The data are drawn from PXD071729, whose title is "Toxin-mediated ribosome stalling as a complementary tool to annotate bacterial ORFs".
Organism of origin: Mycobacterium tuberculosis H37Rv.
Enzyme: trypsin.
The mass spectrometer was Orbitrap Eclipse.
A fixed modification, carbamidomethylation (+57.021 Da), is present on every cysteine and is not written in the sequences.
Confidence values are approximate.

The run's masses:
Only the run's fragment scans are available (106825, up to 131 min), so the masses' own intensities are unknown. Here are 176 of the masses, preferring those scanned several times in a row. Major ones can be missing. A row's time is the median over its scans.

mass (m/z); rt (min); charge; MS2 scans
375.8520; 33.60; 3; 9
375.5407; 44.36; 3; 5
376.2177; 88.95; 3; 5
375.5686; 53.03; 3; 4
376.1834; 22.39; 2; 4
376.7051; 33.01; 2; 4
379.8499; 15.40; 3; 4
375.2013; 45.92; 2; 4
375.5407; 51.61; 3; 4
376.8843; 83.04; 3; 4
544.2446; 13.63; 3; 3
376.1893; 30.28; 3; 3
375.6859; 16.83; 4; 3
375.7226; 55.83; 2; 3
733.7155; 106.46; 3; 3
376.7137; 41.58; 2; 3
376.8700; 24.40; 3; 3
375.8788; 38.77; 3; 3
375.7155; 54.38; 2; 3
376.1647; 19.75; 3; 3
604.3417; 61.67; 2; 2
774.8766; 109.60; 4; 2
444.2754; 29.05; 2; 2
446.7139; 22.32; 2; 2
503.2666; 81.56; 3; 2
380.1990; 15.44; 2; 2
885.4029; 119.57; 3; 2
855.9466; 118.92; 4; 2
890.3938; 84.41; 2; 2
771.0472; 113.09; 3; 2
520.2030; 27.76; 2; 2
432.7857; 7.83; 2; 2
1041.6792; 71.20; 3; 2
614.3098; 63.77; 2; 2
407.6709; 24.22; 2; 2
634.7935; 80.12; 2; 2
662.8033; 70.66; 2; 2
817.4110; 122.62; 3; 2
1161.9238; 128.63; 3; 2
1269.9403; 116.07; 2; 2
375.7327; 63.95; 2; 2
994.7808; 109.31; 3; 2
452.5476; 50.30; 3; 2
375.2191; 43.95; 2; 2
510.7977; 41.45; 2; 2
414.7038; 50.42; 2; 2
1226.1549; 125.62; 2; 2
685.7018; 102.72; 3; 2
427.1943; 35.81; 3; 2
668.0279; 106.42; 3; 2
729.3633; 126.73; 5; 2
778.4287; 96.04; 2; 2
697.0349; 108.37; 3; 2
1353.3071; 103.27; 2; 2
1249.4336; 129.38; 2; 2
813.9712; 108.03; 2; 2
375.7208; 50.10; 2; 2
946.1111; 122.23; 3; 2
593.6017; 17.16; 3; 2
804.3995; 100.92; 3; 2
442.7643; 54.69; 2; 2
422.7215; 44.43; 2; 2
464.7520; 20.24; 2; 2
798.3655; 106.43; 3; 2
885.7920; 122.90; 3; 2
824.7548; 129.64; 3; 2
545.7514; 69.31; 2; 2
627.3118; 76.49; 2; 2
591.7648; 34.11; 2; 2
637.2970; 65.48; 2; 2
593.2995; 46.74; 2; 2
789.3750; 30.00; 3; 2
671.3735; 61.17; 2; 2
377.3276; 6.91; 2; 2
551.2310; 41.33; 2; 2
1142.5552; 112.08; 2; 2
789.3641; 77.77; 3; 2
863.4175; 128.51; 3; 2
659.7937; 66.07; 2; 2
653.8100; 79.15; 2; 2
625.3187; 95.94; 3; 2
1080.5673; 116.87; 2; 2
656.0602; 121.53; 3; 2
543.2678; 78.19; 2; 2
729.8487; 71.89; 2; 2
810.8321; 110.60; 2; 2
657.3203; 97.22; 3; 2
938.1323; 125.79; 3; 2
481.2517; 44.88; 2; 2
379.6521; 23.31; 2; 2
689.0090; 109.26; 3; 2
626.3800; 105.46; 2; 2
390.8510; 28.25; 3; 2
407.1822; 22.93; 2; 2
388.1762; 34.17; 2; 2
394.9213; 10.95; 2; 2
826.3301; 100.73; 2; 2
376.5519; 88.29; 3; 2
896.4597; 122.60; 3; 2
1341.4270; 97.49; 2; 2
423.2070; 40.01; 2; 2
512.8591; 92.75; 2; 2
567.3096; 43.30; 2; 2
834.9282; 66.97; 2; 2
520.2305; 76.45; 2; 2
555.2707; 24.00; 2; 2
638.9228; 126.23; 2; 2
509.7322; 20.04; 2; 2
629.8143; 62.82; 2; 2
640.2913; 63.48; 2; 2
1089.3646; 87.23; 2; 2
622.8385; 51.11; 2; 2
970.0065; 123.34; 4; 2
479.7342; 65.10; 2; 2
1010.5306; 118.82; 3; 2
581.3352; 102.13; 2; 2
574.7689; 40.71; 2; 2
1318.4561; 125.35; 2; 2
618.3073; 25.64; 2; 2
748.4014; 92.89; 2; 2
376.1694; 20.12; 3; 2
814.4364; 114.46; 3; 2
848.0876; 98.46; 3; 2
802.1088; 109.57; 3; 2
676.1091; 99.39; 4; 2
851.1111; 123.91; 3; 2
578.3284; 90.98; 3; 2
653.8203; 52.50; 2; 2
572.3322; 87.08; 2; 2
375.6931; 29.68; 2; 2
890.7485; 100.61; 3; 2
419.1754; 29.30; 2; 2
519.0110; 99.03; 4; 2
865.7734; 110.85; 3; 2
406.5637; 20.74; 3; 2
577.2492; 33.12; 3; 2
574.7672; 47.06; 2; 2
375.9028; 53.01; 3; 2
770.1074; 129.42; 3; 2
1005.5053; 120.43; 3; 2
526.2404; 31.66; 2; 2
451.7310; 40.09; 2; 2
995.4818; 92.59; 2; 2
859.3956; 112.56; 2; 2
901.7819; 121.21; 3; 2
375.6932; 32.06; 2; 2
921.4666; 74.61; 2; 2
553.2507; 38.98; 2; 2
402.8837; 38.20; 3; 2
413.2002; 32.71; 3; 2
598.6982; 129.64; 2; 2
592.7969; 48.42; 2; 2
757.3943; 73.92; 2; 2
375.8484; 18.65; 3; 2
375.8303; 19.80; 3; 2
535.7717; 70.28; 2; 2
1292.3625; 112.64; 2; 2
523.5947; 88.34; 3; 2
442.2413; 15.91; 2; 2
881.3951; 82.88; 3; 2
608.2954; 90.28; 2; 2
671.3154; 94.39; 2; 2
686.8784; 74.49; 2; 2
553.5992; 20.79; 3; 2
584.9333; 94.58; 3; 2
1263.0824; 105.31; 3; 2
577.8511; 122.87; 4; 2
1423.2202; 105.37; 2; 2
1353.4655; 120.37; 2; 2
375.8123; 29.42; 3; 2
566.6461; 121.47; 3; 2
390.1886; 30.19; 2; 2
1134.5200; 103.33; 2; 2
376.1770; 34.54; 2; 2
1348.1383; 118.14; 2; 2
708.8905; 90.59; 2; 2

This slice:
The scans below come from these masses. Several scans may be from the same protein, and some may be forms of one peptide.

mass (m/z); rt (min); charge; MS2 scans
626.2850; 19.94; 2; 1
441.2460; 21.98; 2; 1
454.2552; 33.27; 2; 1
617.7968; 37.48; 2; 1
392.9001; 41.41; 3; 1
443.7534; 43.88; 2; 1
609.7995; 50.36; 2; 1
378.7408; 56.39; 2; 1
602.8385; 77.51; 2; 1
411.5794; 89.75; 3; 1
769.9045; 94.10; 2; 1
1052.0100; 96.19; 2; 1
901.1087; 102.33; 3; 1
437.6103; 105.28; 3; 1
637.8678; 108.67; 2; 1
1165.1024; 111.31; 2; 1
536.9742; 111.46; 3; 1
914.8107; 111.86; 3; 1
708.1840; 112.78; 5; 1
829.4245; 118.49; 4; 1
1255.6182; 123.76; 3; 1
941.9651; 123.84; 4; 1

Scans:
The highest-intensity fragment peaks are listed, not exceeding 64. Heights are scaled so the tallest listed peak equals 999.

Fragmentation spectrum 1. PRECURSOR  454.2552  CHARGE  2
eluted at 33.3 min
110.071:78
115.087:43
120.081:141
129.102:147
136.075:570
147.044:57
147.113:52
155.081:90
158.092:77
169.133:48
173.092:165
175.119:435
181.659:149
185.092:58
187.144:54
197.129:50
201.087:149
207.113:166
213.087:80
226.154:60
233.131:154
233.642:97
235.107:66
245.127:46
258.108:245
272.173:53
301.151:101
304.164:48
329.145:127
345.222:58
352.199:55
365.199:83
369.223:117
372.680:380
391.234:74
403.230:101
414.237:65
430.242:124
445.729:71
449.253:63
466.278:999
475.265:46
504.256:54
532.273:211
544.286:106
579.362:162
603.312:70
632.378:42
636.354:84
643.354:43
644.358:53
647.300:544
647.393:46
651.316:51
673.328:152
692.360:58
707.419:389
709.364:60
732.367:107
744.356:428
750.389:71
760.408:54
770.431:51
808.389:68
Peaks accounted for:
m/z 158.092: y(1)-17
m/z 173.092: a(2)
m/z 175.119: y(1)
m/z 201.087: b(2)
m/z 233.642: y(4)^2
m/z 258.108: b(3)
m/z 272.173: y(2)
m/z 301.151: a(4)
m/z 329.145: b(4)
m/z 352.199: y(3)-17
m/z 369.223: y(3)
m/z 449.253: y(4)-17
m/z 466.278: y(4)
m/z 579.362: y(5)
m/z 707.419: y(7)
Top hit: AEGALPPPR
Estimated confidence: confident, 99%
Could also be: none

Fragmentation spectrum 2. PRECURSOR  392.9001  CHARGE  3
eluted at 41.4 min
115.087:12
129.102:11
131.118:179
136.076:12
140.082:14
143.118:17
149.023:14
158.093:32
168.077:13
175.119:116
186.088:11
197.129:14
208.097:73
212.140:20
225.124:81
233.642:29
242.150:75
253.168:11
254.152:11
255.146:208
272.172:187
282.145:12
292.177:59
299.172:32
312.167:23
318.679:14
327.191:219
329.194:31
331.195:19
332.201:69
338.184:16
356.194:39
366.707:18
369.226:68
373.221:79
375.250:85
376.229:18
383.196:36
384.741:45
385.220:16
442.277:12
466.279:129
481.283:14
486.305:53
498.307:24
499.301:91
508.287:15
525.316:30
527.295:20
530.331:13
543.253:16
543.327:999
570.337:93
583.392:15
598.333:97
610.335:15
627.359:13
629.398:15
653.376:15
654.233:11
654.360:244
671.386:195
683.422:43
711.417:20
Compared with scan 1, the neutral mass is about 269.18 Da heavier. Shared peaks include that scan's y(1), y(2), y(3), y(4) and y(4)^2. Shifted by that mass: scan 1's b(3) to 527.295 (b(5) here), b(4) to 598.333 (b(6) here).
Peaks accounted for:
m/z 158.093: y(1)-17
m/z 175.119: y(1)
m/z 233.642: y(4)^2
m/z 253.168: b(2)-17
m/z 255.146: y(2)-17
m/z 272.172: y(2)
m/z 369.226: y(3)
m/z 466.279: y(4)
m/z 499.301: a(5)
m/z 527.295: b(5)
m/z 570.337: a(6)
m/z 598.333: b(6)
m/z 683.422: a(7)
m/z 711.417: b(7)
Top hit: LRAEGALPPPR
Estimated confidence: confident, 99%
Could also be: none
Looks chimeric with: LQGLTPR [z=2] - b(2) 242.150, b(3) 299.172, y(3) 373.221, y(4) 486.305, y(5) 543.327, y(6) 671.386

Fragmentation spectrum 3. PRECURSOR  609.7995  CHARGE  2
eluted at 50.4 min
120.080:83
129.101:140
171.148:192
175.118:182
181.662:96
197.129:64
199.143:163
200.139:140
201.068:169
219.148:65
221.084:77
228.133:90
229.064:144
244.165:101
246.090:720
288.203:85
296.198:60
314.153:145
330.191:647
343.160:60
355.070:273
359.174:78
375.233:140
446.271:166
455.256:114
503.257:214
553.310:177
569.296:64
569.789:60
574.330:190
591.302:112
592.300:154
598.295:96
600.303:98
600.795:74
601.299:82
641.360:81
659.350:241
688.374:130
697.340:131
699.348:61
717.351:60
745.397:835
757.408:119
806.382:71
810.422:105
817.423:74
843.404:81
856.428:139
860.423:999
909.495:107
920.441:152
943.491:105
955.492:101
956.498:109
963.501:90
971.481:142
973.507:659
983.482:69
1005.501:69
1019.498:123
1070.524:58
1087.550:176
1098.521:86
Peaks accounted for:
m/z 175.118: y(1)
m/z 200.139: int. NL-28
m/z 228.133: int. NL
m/z 229.064: b(2)-17
m/z 246.090: b(2)
m/z 288.203: y(2)
m/z 343.160: int. NLD
m/z 359.174: b(3)
m/z 375.233: y(3)
m/z 446.271: y(4)
m/z 574.330: y(5)
m/z 600.795: parent-18^2
m/z 601.299: parent-18^2 13C
m/z 688.374: y(6)
m/z 745.397: y(7)
m/z 860.423: y(8)
m/z 955.492: y(9)-18
m/z 956.498: y(9)-18 13C
m/z 973.507: y(9)
m/z 1070.524: y(10)-17
m/z 1087.550: y(10)
Top hit: MNLDGNQASIR
Estimated confidence: confident, 99%
Could also be: none

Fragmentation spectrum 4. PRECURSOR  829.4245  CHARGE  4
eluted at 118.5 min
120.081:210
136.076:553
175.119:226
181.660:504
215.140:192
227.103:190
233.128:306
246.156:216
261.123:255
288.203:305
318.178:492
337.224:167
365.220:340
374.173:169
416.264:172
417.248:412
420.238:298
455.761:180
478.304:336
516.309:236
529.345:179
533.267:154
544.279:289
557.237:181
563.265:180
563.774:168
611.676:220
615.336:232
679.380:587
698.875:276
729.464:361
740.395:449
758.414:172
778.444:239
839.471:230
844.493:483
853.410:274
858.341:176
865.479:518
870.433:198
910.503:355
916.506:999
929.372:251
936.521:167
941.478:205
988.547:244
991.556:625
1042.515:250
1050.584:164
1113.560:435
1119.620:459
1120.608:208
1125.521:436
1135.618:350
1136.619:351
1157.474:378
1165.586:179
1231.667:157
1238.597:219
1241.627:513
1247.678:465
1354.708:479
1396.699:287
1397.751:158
Peaks accounted for:
m/z 175.119: y(1)
m/z 246.156: y(2)
m/z 365.220: int. PGPL
m/z 478.304: int. PGPLI
m/z 533.267: y(5)
m/z 839.471: y(16)^2
m/z 853.410: y(8)-17
m/z 870.433: y(8)
m/z 916.506: y(18)^2
m/z 941.478: y(9)
m/z 1042.515: y(10)
m/z 1113.560: y(11)
m/z 1157.474: b(10)
m/z 1241.627: y(12)
m/z 1354.708: y(13)
Top hit: IDPENTDWDALAAAPGPLILQATASHLAESAR
Estimated confidence: fairly confident, 90%
Could also be: none
Looks chimeric with: LTPEFVAPVVAYLCTEECADNASVYVVGGGK [z=4] - b(2) 215.140, y(4) 318.178, y(5) 417.248, y(7) 679.380, y(8) 778.444, y(9) 865.479, y(10) 936.521, y(12) 1165.586

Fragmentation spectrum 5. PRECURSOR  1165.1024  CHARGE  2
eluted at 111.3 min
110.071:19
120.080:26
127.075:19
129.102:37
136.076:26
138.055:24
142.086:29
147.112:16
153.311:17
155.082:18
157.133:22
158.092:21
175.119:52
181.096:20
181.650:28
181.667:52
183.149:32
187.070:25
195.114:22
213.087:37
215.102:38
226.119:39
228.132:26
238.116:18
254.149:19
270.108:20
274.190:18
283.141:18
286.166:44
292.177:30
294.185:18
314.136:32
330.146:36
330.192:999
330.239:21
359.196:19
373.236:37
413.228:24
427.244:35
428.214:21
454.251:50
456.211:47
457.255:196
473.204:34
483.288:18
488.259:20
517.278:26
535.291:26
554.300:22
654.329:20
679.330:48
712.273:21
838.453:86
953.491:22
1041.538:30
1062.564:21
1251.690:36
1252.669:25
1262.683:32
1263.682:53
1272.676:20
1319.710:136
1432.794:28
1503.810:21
Peaks accounted for:
m/z 110.071: imm(H)
m/z 158.092: y(1)-17
m/z 175.119: y(1)
m/z 215.102: b(2)
m/z 454.251: y(4)
m/z 654.329: y(6)
m/z 838.453: y(8)
m/z 953.491: y(9)
m/z 1262.683: y(12)
m/z 1319.710: y(13)
m/z 1432.794: y(14)
m/z 1503.810: y(15)
Top hit: VDVQPDTAAIGPLVDALAEHAAR
Estimated confidence: fairly confident, 90%
Could also be: none

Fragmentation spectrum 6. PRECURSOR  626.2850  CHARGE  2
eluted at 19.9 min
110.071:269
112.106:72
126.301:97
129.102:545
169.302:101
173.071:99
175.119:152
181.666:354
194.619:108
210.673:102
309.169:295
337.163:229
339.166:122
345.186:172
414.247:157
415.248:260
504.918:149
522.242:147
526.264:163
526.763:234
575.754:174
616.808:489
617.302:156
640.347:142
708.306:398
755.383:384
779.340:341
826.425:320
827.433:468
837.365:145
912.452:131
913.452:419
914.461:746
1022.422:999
Peaks accounted for:
m/z 175.119: y(1)
m/z 522.242: y(4)
m/z 526.264: b(5)-18
m/z 575.754: y(10)^2
m/z 708.306: y(6)
m/z 779.340: y(7)
m/z 1022.422: y(9)
Top hit: TKDQAGEMSER
Estimated confidence: confident, 99%
Could also be: none
Looks chimeric with: AGAHSAGGPEPAAR [z=2] - b(4) 337.163, y(4) 414.247, y(6) 640.347, y(10) 912.452

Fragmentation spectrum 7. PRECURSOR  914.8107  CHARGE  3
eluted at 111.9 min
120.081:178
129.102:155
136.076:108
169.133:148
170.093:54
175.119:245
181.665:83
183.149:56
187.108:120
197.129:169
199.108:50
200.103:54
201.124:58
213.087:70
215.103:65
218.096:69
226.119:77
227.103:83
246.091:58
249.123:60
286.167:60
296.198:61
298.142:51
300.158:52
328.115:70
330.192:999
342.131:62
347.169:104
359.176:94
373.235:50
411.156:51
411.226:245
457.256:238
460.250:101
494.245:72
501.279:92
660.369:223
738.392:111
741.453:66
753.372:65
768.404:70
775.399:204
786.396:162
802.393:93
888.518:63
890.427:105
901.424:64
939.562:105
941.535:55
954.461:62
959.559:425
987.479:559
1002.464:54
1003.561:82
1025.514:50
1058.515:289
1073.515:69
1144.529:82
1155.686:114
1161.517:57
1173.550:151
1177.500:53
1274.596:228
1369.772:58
Peaks accounted for:
m/z 120.081: imm(F)
m/z 169.133: int. PV-28
m/z 175.119: y(1)
m/z 187.108: int. VD-28
m/z 197.129: int. PV
m/z 201.124: int. VT
m/z 213.087: int. PD
m/z 215.103: int. VD
m/z 296.198: int. PVV
m/z 328.115: int. PDD
m/z 347.169: y(3)
m/z 411.226: int. PVVD
m/z 460.250: y(4)
m/z 494.245: y(9)^2
m/z 660.369: y(6)
m/z 741.453: b(7)
m/z 775.399: y(7)
m/z 888.518: b(8)
m/z 890.427: y(8)
m/z 941.535: b(9)-18
m/z 959.559: b(9)
m/z 987.479: y(9)
m/z 1058.515: y(10)
m/z 1155.686: b(11)
m/z 1173.550: y(11)
m/z 1274.596: y(12)
m/z 1369.772: b(13)
Top hit: KLGITIDFAPVVDVTDAPDDTVIGDR
Estimated confidence: confident, 99%
Could also be: none
Looks chimeric with: NMITGAAQM(ox)DGAILVVAATDGPMPQTR [z=3] - b(2) 246.091, b(3) 359.176, y(4) 501.279, y(7) 786.396, y(8) 901.424, y(9) 1002.464, y(10) 1073.515, b(12) 1177.500

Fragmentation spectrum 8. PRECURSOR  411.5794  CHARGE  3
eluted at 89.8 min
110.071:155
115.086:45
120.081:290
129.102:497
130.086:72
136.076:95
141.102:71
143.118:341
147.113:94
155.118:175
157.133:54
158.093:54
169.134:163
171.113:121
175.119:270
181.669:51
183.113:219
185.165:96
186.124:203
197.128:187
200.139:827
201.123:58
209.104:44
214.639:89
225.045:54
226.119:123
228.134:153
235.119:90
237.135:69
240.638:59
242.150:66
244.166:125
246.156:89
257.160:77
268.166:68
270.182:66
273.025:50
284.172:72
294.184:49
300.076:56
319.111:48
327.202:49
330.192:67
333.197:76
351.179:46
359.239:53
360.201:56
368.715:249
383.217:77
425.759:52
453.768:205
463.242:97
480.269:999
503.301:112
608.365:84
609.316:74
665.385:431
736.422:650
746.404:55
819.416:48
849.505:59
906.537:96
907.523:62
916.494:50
Peaks accounted for:
m/z 110.071: imm(H)
m/z 143.118: int. GI-28
m/z 158.093: y(1)-17
m/z 171.113: int. GI
m/z 175.119: y(1)
m/z 186.124: int. GK
m/z 200.139: a(2)
m/z 209.104: int. HA
m/z 228.134: b(2)
m/z 235.119: int. PH
m/z 240.638: y(4)^2
m/z 242.150: int. GIA
m/z 246.156: y(2)
m/z 257.160: int. AGK
m/z 270.182: int. LVG
m/z 327.202: b(3)
m/z 333.197: y(6)^2
m/z 360.201: y(7)-17^2
m/z 368.715: y(7)^2
m/z 383.217: y(3)
m/z 425.759: b(9)^2
m/z 453.768: y(9)^2
m/z 463.242: y(4)-17
m/z 480.269: y(4)
m/z 503.301: y(10)^2
m/z 608.365: y(5)
m/z 665.385: y(6)
m/z 736.422: y(7)
m/z 849.505: y(8)
m/z 906.537: y(9)
Top hit: NLVGIAGKPHAR
Estimated confidence: confident, 99%
Could also be: none

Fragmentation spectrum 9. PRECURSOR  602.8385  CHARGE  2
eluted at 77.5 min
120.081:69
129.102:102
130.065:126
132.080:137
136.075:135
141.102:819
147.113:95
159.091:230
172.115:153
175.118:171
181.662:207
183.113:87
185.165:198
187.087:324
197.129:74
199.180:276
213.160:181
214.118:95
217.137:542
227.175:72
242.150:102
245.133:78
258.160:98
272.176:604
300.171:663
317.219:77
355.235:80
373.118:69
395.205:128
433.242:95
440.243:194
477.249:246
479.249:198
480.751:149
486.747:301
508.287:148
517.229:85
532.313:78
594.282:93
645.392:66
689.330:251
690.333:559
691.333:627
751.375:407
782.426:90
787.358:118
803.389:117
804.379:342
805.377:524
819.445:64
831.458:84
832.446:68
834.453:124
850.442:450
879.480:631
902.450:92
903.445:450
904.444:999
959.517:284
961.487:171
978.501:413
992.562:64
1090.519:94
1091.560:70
Peaks accounted for:
m/z 136.075: imm(Y)
m/z 175.118: y(1)
m/z 199.180: a(2)
m/z 227.175: b(2)
m/z 355.235: b(3)
m/z 395.205: y(3)
m/z 480.751: y(8)-18^2
m/z 508.287: y(4)
m/z 751.375: y(6)
m/z 850.442: y(7)
m/z 978.501: y(8)
Top hit: LLQVNEIGYR
Estimated confidence: confident, 99%
Could also be: none
Looks chimeric with: MIGAGELVSAAGK [z=2] - y(1) 147.113, b(2) 245.133, y(5) 433.242, y(6) 532.313, y(7) 645.392, y(9) 831.458, y(11) 959.517

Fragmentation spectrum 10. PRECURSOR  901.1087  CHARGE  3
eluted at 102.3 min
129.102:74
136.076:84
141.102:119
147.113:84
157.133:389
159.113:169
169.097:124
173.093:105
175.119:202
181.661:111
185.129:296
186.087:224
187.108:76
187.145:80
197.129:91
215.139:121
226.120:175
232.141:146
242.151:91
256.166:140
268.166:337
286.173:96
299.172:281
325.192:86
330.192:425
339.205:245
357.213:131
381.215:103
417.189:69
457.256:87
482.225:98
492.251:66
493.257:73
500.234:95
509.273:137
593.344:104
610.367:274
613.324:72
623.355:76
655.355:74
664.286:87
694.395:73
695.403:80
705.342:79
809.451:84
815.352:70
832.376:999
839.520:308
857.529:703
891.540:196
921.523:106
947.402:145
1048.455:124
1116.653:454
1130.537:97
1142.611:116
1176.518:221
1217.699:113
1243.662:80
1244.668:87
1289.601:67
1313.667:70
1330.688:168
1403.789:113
Peaks accounted for:
m/z 159.113: a(2)
m/z 169.097: b(2)-18
m/z 175.119: y(1)
m/z 187.108: b(2)
m/z 232.141: y(2)
m/z 242.151: int. LGA
m/z 268.166: int. PAV
m/z 299.172: int. LQG
m/z 500.234: b(5)-18
m/z 613.324: b(6)-18
m/z 664.286: y(6)
m/z 815.352: y(8)-17
m/z 832.376: y(8)
m/z 947.402: y(9)
m/z 1048.455: y(10)
m/z 1176.518: y(12)
m/z 1289.601: y(13)
m/z 1313.667: b(13)
Top hit: SVETTLQGLTDPAVLGATDPACSANGR
Estimated confidence: fairly confident, 90%
Could also be: none

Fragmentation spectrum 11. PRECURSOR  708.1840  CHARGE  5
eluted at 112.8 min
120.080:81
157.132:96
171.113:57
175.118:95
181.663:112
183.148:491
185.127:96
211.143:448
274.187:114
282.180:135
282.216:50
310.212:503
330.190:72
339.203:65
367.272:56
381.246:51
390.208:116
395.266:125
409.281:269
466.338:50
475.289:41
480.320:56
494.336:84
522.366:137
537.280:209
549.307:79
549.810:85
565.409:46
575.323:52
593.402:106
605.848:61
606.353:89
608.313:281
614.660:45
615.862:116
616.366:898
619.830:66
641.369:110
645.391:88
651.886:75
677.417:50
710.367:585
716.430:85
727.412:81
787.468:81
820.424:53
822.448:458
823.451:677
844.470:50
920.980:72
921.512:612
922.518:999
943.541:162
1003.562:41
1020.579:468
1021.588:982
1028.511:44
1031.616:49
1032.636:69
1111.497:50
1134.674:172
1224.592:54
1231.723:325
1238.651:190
Peaks accounted for:
m/z 175.118: y(1)
m/z 274.187: y(2)
m/z 390.208: y(7)-18^2
m/z 549.307: b(10)^2
m/z 549.810: b(10)^2 13C
m/z 605.848: b(11)^2
m/z 606.353: b(11)^2 13C
m/z 619.830: y(12)^2
m/z 641.369: b(12)^2
m/z 844.470: b(7)
m/z 920.980: y(18)^2
m/z 943.541: b(8)
m/z 1028.511: y(10)
m/z 1238.651: y(12)
Top hit: THLHIEIVPGLAASSAVPTYAGLPLGSSHTVADVR
Estimated confidence: fairly confident, 90%
Could also be: none
Looks chimeric with: IAPIVVLTAFSQR [z=2] - b(2) 185.127, b(3) 282.180, b(4) 395.266, b(5) 494.336, y(4) 537.280, b(6) 593.402, y(5) 608.313, y(7) 822.448, y(8) 921.512, y(9) 1020.579

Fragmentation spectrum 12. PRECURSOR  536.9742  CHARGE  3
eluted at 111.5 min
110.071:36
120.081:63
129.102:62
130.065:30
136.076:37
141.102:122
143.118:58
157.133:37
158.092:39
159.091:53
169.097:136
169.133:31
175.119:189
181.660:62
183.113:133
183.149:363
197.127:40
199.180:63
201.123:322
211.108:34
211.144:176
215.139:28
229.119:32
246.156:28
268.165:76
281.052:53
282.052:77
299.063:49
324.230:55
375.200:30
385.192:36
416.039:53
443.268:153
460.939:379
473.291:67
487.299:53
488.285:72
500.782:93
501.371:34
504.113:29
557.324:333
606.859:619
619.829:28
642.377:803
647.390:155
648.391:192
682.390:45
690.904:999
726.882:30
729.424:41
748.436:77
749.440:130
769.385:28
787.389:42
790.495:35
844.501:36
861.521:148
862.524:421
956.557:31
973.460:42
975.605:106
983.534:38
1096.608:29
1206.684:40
Peaks accounted for:
m/z 141.102: int. PA-28
m/z 158.092: y(1)-17
m/z 169.097: int. PA
m/z 169.133: int. VP-28
m/z 175.119: y(1)
m/z 197.127: int. VP
m/z 201.123: a(2)
m/z 211.108: b(2)-18
m/z 229.119: b(2)
m/z 268.165: int. VPA
m/z 443.268: y(7)^2
m/z 460.939: y(12)^3
m/z 487.299: y(4)
m/z 488.285: b(9)-18^2
m/z 500.782: y(8)^2
m/z 557.324: y(9)^2
m/z 606.859: y(10)^2
m/z 642.377: y(11)^2
m/z 682.390: y(12)-17^2
m/z 690.904: y(12)^2
m/z 729.424: y(6)
m/z 983.534: y(8)-17
m/z 1096.608: y(9)-17
Top hit: EVPAVLDRLEQALR
Estimated confidence: confident, 99%
Could also be: none

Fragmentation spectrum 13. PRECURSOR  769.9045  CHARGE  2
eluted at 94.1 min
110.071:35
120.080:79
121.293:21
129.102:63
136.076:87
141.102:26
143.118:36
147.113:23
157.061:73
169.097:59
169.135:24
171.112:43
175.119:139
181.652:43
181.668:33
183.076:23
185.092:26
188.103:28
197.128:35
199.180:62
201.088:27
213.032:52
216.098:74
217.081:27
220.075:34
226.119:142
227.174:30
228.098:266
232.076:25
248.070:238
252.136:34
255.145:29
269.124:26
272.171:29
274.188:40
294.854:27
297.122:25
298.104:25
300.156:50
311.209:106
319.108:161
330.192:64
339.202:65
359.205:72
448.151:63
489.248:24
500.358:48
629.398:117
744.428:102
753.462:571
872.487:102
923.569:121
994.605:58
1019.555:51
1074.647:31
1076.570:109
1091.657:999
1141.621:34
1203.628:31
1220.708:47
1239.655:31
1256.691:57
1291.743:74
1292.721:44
Peaks accounted for:
m/z 141.102: int. PA-28
m/z 143.118: int. GI-28
m/z 169.097: int. PA
m/z 171.112: int. GI
m/z 175.119: y(1)
m/z 183.076: int. AE-18
m/z 185.092: int. SP
m/z 199.180: int. LL-28
m/z 201.088: int. AE
m/z 220.075: a(2)
m/z 226.119: int. PAG
m/z 227.174: int. LL
m/z 232.076: int. CA
m/z 248.070: b(2)
m/z 255.145: y(2)-17
m/z 272.171: y(2)
m/z 319.108: b(3)
m/z 339.202: int. PAGI
m/z 359.205: y(3)
m/z 448.151: b(4)
m/z 753.462: y(7)
m/z 923.569: y(9)
m/z 994.605: y(10)
m/z 1091.657: y(11)
m/z 1220.708: y(12)
m/z 1291.743: y(13)
Top hit: SCAEPAGIPALLSPR
Estimated confidence: confident, 99%
Could also be: none

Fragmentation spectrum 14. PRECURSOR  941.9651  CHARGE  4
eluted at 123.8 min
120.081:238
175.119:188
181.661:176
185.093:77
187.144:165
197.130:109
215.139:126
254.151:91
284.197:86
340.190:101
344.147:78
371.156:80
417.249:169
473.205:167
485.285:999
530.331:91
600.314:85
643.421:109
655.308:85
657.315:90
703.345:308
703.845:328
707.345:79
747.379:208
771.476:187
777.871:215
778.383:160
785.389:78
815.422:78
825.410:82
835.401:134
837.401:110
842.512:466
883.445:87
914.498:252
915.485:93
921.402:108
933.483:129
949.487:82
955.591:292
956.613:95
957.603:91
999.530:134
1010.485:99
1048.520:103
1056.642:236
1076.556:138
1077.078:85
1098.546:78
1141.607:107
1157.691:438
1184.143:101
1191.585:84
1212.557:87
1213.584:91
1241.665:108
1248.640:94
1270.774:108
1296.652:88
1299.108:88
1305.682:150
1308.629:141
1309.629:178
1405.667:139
Peaks accounted for:
m/z 120.081: imm(F)
m/z 175.119: y(1)
m/z 284.197: int. LGL
m/z 340.190: int. PEL
m/z 344.147: int. LDD
m/z 371.156: int. PSGE
m/z 473.205: int. PPYD
m/z 485.285: y(4)
m/z 600.314: y(5)
m/z 703.345: y(12)^2
m/z 703.845: y(12)^2 13C
m/z 747.379: y(6)
m/z 815.422: b(8)
m/z 914.498: b(9)
m/z 915.485: y(8)-18
m/z 933.483: y(8)
m/z 1048.520: y(9)
m/z 1308.629: y(11)
m/z 1309.629: y(11) 13C
m/z 1405.667: y(12)
Top hit: AFGISPELVPSGEQSSLGLLDDFPPYDSVFDPVNR
Estimated confidence: fairly confident, 90%
Could also be: none
Looks chimeric with: LTGADSGAGRLPEAEEITTLAQLLLER [z=3] - b(2) 215.139, y(3) 417.249, y(4) 530.331, y(6) 771.476, y(7) 842.512, y(8) 955.591, b(11) 999.530, y(9) 1056.642, y(10) 1157.691, y(11) 1270.774, b(14) 1296.652

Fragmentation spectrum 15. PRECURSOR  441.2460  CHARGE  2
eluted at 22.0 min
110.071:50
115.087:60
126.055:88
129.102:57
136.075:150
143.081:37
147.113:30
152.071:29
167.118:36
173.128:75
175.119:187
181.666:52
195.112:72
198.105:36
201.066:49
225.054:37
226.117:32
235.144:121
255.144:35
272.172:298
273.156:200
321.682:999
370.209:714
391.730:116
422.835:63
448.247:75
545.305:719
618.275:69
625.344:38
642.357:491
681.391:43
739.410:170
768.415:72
Peaks accounted for:
m/z 115.087: a(2)
m/z 143.081: b(2)
m/z 167.118: int. PP-28
m/z 175.119: y(1)
m/z 195.112: int. PP
m/z 273.156: y(5)^2
m/z 321.682: y(6)^2
m/z 370.209: y(7)^2
m/z 448.247: y(4)
m/z 545.305: y(5)
m/z 642.357: y(6)
m/z 739.410: y(7)
Top hit: AAPPPATTR
Estimated confidence: confident, 99%
Could also be: none

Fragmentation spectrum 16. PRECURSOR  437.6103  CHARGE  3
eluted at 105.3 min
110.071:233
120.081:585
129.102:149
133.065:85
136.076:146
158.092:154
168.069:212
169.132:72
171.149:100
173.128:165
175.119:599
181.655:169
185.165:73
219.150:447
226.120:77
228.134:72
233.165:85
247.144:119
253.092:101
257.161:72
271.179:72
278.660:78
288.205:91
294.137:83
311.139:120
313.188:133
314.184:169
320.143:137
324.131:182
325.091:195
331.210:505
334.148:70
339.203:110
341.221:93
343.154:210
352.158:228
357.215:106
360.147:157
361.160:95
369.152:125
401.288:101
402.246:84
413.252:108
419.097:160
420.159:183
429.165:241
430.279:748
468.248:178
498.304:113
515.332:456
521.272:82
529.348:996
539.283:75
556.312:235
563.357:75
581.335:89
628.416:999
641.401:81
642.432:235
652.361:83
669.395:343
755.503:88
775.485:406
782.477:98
Peaks accounted for:
m/z 158.092: y(1)-17
m/z 175.119: y(1)
m/z 226.120: b(2)-18
m/z 257.161: y(2)-17
m/z 278.660: b(5)^2
m/z 313.188: int. LAQ
m/z 314.184: y(3)-17
m/z 331.210: y(3)
m/z 339.203: b(3)-18
m/z 357.215: b(3)
m/z 413.252: y(4)-17
m/z 430.279: y(4)
m/z 529.348: y(5)
m/z 539.283: b(5)-17
m/z 556.312: b(5)
m/z 641.401: a(6)
m/z 642.432: y(6)
m/z 652.361: b(6)-17
m/z 669.395: b(6)
m/z 782.477: b(7)
Top hit: DKLAQLLVVGVR
Estimated confidence: confident, 99%
Could also be: none

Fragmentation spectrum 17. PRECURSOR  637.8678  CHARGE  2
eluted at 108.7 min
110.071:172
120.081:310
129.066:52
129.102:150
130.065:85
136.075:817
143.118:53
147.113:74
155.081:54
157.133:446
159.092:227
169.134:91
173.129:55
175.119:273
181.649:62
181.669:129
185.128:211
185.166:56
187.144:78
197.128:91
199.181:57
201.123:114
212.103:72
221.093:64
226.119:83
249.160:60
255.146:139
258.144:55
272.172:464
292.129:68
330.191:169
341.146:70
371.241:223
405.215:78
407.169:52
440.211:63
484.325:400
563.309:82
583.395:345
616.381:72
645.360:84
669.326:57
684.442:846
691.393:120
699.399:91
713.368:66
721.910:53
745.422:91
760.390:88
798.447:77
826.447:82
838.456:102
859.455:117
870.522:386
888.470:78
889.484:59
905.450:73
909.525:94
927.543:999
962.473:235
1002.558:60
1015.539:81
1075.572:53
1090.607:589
Peaks accounted for:
m/z 136.075: imm(Y)
m/z 157.133: a(2)
m/z 159.092: imm(W)
m/z 169.134: int. VP-28
m/z 173.129: int. TV-28
m/z 175.119: y(1)
m/z 185.128: b(2)
m/z 197.128: int. VP
m/z 201.123: int. TV
m/z 221.093: int. YG
m/z 255.146: y(2)-17
m/z 272.172: y(2)
m/z 371.241: y(3)
m/z 405.215: b(4)
m/z 407.169: int. YGW
m/z 484.325: y(4)
m/z 583.395: y(5)
m/z 684.442: y(6)
m/z 870.522: y(7)
m/z 909.525: y(8)-18
m/z 927.543: y(8)
m/z 1090.607: y(9)
Top hit: ALYGWTVLVPR
Estimated confidence: confident, 99%
Could also be: none
Looks chimeric with: QLSPGADVQGVVDELVER [z=3] - y(5) 645.360, b(7) 669.326, y(6) 760.390, y(7) 859.455, y(9) 1015.539

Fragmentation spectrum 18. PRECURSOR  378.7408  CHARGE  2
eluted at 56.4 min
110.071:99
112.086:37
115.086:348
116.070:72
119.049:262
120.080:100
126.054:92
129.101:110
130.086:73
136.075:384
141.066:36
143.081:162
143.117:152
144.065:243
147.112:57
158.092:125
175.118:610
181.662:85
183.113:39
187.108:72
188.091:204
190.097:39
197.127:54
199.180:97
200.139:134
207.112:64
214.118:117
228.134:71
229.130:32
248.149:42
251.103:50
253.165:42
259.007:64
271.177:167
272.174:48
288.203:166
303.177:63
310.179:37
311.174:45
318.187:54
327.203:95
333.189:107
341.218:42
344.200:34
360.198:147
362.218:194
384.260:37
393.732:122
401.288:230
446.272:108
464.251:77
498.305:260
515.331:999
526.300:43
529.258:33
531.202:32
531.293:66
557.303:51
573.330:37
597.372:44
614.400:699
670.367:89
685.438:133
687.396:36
Peaks accounted for:
m/z 112.086: imm(R-17)
m/z 115.086: a(2)
m/z 143.081: b(2)
m/z 158.092: y(1)-17
m/z 175.118: y(1)
m/z 200.139: int. NL-28
m/z 214.118: int. VN
m/z 228.134: int. NL
m/z 271.177: y(2)-17
m/z 288.203: y(2)
m/z 327.203: int. VNL
m/z 341.218: int. NLL
m/z 384.260: y(3)-17
m/z 401.288: y(3)
m/z 498.305: y(4)-17
m/z 515.331: y(4)
m/z 597.372: y(5)-17
m/z 614.400: y(5)
m/z 685.438: y(6)
Top hit: AAVNLLR
Estimated confidence: confident, 99%
Could also be: none

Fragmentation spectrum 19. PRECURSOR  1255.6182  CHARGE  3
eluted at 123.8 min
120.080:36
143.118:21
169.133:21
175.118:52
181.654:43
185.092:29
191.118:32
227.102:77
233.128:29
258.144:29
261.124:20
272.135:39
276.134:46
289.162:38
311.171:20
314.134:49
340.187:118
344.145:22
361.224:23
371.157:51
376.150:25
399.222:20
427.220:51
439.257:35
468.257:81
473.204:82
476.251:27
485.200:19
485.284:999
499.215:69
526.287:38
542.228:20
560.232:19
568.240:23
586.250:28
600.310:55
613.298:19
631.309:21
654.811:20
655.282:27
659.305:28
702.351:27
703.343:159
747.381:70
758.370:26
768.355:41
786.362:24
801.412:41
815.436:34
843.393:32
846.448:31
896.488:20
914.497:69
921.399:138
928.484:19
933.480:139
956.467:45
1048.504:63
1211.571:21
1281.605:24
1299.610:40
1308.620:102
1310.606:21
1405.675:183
The same neutral mass as scan 14, at another charge and at about the same time. Recurring here: that scan's y(4), y(5), y(6), y(8), y(9), y(11), y(12) and y(12)^2.
Peaks accounted for:
m/z 120.080: imm(F)
m/z 175.118: y(1)
m/z 185.092: int. SP
m/z 191.118: a(2)
m/z 227.102: int. PE
m/z 233.128: int. PY-28
m/z 258.144: int. GIS
m/z 261.124: int. PY
m/z 272.135: y(2)-17
m/z 276.134: b(3)
m/z 289.162: y(2)
m/z 311.171: int. PVN
m/z 314.134: int. SPE
m/z 340.187: int. PEL
m/z 344.145: int. LDD
m/z 371.157: int. PSGE
m/z 376.150: int. PYD
m/z 399.222: int. GLLD
m/z 427.220: int. ISPE
m/z 439.257: int. PELV
m/z 468.257: y(4)-17
m/z 473.204: int. PPYD
m/z 476.251: b(5)
m/z 485.284: y(4)
m/z 499.215: int. PSGEQ
m/z 560.232: int. PPYDS
m/z 586.250: int. PSGEQS
m/z 600.310: y(5)
m/z 654.811: y(11)^2
m/z 659.305: int. PPYDSV
m/z 702.351: b(7)
m/z 703.343: y(12)^2
m/z 747.381: y(6)
m/z 768.355: y(13)-17^2
m/z 815.436: b(8)
m/z 846.448: y(7)
m/z 896.488: b(9)-18
m/z 914.497: b(9)
m/z 933.480: y(8)
m/z 1048.504: y(9)
m/z 1211.571: y(10)
m/z 1308.620: y(11)
m/z 1405.675: y(12)
Top hit: AFGISPELVPSGEQSSLGLLDDFPPYDSVFDPVNR
Estimated confidence: fairly confident, 90%
Could also be: none

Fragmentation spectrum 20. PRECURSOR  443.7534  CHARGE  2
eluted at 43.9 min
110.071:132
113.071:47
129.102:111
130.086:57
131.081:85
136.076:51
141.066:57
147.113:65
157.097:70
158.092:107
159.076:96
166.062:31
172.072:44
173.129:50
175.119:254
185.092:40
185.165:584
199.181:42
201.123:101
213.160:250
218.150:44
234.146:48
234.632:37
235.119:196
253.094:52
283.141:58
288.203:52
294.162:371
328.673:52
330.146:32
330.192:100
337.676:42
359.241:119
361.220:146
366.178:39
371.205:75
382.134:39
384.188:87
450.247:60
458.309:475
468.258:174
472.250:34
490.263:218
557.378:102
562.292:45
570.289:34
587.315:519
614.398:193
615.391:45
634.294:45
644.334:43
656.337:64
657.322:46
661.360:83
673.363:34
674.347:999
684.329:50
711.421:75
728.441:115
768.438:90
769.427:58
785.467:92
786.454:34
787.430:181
Peaks accounted for:
m/z 157.097: int. SP-28
m/z 158.092: y(1)-17
m/z 173.129: int. LS-28
m/z 175.119: y(1)
m/z 185.092: int. SP
m/z 185.165: a(2)
m/z 201.123: int. LS
m/z 213.160: b(2)
m/z 294.162: y(5)^2
m/z 328.673: y(6)-18^2
m/z 337.676: y(6)^2
m/z 361.220: y(3)
m/z 472.250: y(4)-18
m/z 490.263: y(4)
m/z 570.289: y(5)-17
m/z 587.315: y(5)
m/z 656.337: y(6)-18
m/z 657.322: y(6)-17
m/z 674.347: y(6)
m/z 769.427: y(7)-18
m/z 787.430: y(7)
Top hit: VLSPESVR
Estimated confidence: confident, 99%
Could also be: none
Looks chimeric with: TGNGVVALR [z=2] - b(2) 159.076, y(2) 288.203, y(3) 359.241, y(4) 458.309, y(5) 557.378, y(6) 614.398, y(7) 728.441, y(8) 785.467

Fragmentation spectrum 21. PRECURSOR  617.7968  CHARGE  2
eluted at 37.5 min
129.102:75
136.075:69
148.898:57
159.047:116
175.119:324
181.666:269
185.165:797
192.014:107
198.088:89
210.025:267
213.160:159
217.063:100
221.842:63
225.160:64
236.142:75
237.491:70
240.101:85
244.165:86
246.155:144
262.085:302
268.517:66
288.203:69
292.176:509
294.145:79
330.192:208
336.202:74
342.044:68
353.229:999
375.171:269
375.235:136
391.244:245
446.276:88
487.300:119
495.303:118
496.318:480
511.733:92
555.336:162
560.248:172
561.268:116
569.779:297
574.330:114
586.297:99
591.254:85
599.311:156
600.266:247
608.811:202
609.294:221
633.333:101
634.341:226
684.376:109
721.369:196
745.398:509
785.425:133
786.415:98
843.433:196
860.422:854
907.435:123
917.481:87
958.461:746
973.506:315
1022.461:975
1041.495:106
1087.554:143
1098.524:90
Relative to scan 3, this peptide measures about 15.99 Da heavier. The peaks in common include scan 3's y(2), y(3), y(4), y(5), y(7), y(8), y(9) and y(10). Moved by the same mass: that scan's b(2) to 262.085, b(3) to 375.171.
Peaks accounted for:
m/z 175.119: y(1)
m/z 198.088: b(2)-64
m/z 262.085: b(2)
m/z 288.203: y(2)
m/z 375.171: b(3)
m/z 375.235: y(3)
m/z 446.276: y(4)
m/z 574.330: y(5)
m/z 745.398: y(7)
m/z 860.422: y(8)
m/z 973.506: y(9)
m/z 1087.554: y(10)
Top hit: M(ox)NLDGNQASIR
Estimated confidence: confident, 99%
Could also be: none

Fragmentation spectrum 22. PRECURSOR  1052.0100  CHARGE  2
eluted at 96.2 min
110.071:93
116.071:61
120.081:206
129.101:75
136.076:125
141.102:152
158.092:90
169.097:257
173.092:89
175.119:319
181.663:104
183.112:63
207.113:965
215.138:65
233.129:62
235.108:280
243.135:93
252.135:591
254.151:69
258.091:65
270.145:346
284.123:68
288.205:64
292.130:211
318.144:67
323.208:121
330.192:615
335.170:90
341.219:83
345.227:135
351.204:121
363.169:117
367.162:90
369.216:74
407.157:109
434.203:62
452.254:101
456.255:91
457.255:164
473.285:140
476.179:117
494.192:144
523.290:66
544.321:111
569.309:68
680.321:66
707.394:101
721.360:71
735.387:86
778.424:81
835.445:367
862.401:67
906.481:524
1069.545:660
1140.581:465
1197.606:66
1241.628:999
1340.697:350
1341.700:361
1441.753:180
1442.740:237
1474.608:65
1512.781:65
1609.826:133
Peaks accounted for:
m/z 120.081: imm(F)
m/z 136.076: imm(Y)
m/z 141.102: int. PA-28
m/z 158.092: y(1)-17
m/z 169.097: int. PA
m/z 173.092: int. AT
m/z 175.119: y(1)
m/z 207.113: a(2)
m/z 235.108: b(2)
m/z 252.135: int. PAT-18
m/z 270.145: int. PAT
m/z 284.123: int. DPA
m/z 288.205: y(2)
m/z 292.130: b(3)
m/z 345.227: y(3)
m/z 363.169: int. YAQ
m/z 369.216: int. PATV
m/z 407.157: int. FGSD
m/z 434.203: int. AYAQ
m/z 456.255: y(4)-17
m/z 473.285: y(4)
m/z 476.179: b(5)-18
m/z 494.192: b(5)
m/z 544.321: y(5)
m/z 707.394: y(6)
m/z 778.424: y(7)
m/z 835.445: y(8)
m/z 862.401: b(9)
m/z 906.481: y(9)
m/z 1069.545: y(10)
m/z 1140.581: y(11)
m/z 1241.628: y(12)
m/z 1340.697: y(13)
m/z 1341.700: y(13) 13C
m/z 1441.753: y(14)
m/z 1512.781: y(15)
m/z 1609.826: y(16)
Top hit: SFGSDPATVTAYAGAYAQGLR
Estimated confidence: confident, 99%
Could also be: none

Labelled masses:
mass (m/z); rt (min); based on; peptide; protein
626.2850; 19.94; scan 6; TKDQAGEMSER; hemD
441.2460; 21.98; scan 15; AAPPPATTR; hemD
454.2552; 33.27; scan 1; AEGALPPPR; hemD
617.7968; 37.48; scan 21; M(ox)NLDGNQASIR; Rv1367c
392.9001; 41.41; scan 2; LRAEGALPPPR; hemD
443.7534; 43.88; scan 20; VLSPESVR; Rv1367c
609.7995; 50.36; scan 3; MNLDGNQASIR; Rv1367c
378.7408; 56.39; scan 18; AAVNLLR; lpqI
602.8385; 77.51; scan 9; LLQVNEIGYR; Rv1367c
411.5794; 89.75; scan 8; NLVGIAGKPHAR; hemD
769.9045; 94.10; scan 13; SCAEPAGIPALLSPR; lpqI
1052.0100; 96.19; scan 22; SFGSDPATVTAYAGAYAQGLR; lpqI
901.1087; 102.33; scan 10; SVETTLQGLTDPAVLGATDPACSANGR; hemD
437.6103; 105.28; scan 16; DKLAQLLVVGVR; lpqI
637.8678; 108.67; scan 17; ALYGWTVLVPR; hemD
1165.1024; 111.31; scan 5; VDVQPDTAAIGPLVDALAEHAAR; hemD
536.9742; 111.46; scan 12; EVPAVLDRLEQALR; lpqI
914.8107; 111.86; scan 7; KLGITIDFAPVVDVTDAPDDTVIGDR; lpqI
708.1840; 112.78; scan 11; THLHIEIVPGLAASSAVPTYAGLPLGSSHTVADVR; hemD
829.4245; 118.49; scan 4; IDPENTDWDALAAAPGPLILQATASHLAESAR; hemD
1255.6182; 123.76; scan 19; AFGISPELVPSGEQSSLGLLDDFPPYDSVFDPVNR; hemD
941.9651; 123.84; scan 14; AFGISPELVPSGEQSSLGLLDDFPPYDSVFDPVNR; hemD

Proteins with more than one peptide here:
- Scans 1, 2, 4, 5, 6, 8, 10, 11, 14, 15, 17 and 19: 11 peptides of Probable uroporphyrin-III C-methyltransferase HemD (Uroporphyrinogen III methylase) (Urogen III methylase) (SUMT) (Urogen III methylase) (UROM) (hemD, Q6MX34). These scans cover residues 146-212, 238-264, 292-313, 396-430, 465-473, 494-505 and 526-559 of its 565 residues.
- Scans 3, 9, 20 and 21: 3 peptides of Protein Rv1367c (Rv1367c, P9WLZ3). These scans cover residues 1-11, 32-41 and 278-285 of its 401 residues.
- Scans 7, 12, 13, 16, 18 and 22: 6 peptides of Beta-hexosaminidase LpqI (lpqI, L7N6B0). These scans cover residues 48-74, 168-214, 288-294 and 347-360 of its 388 residues.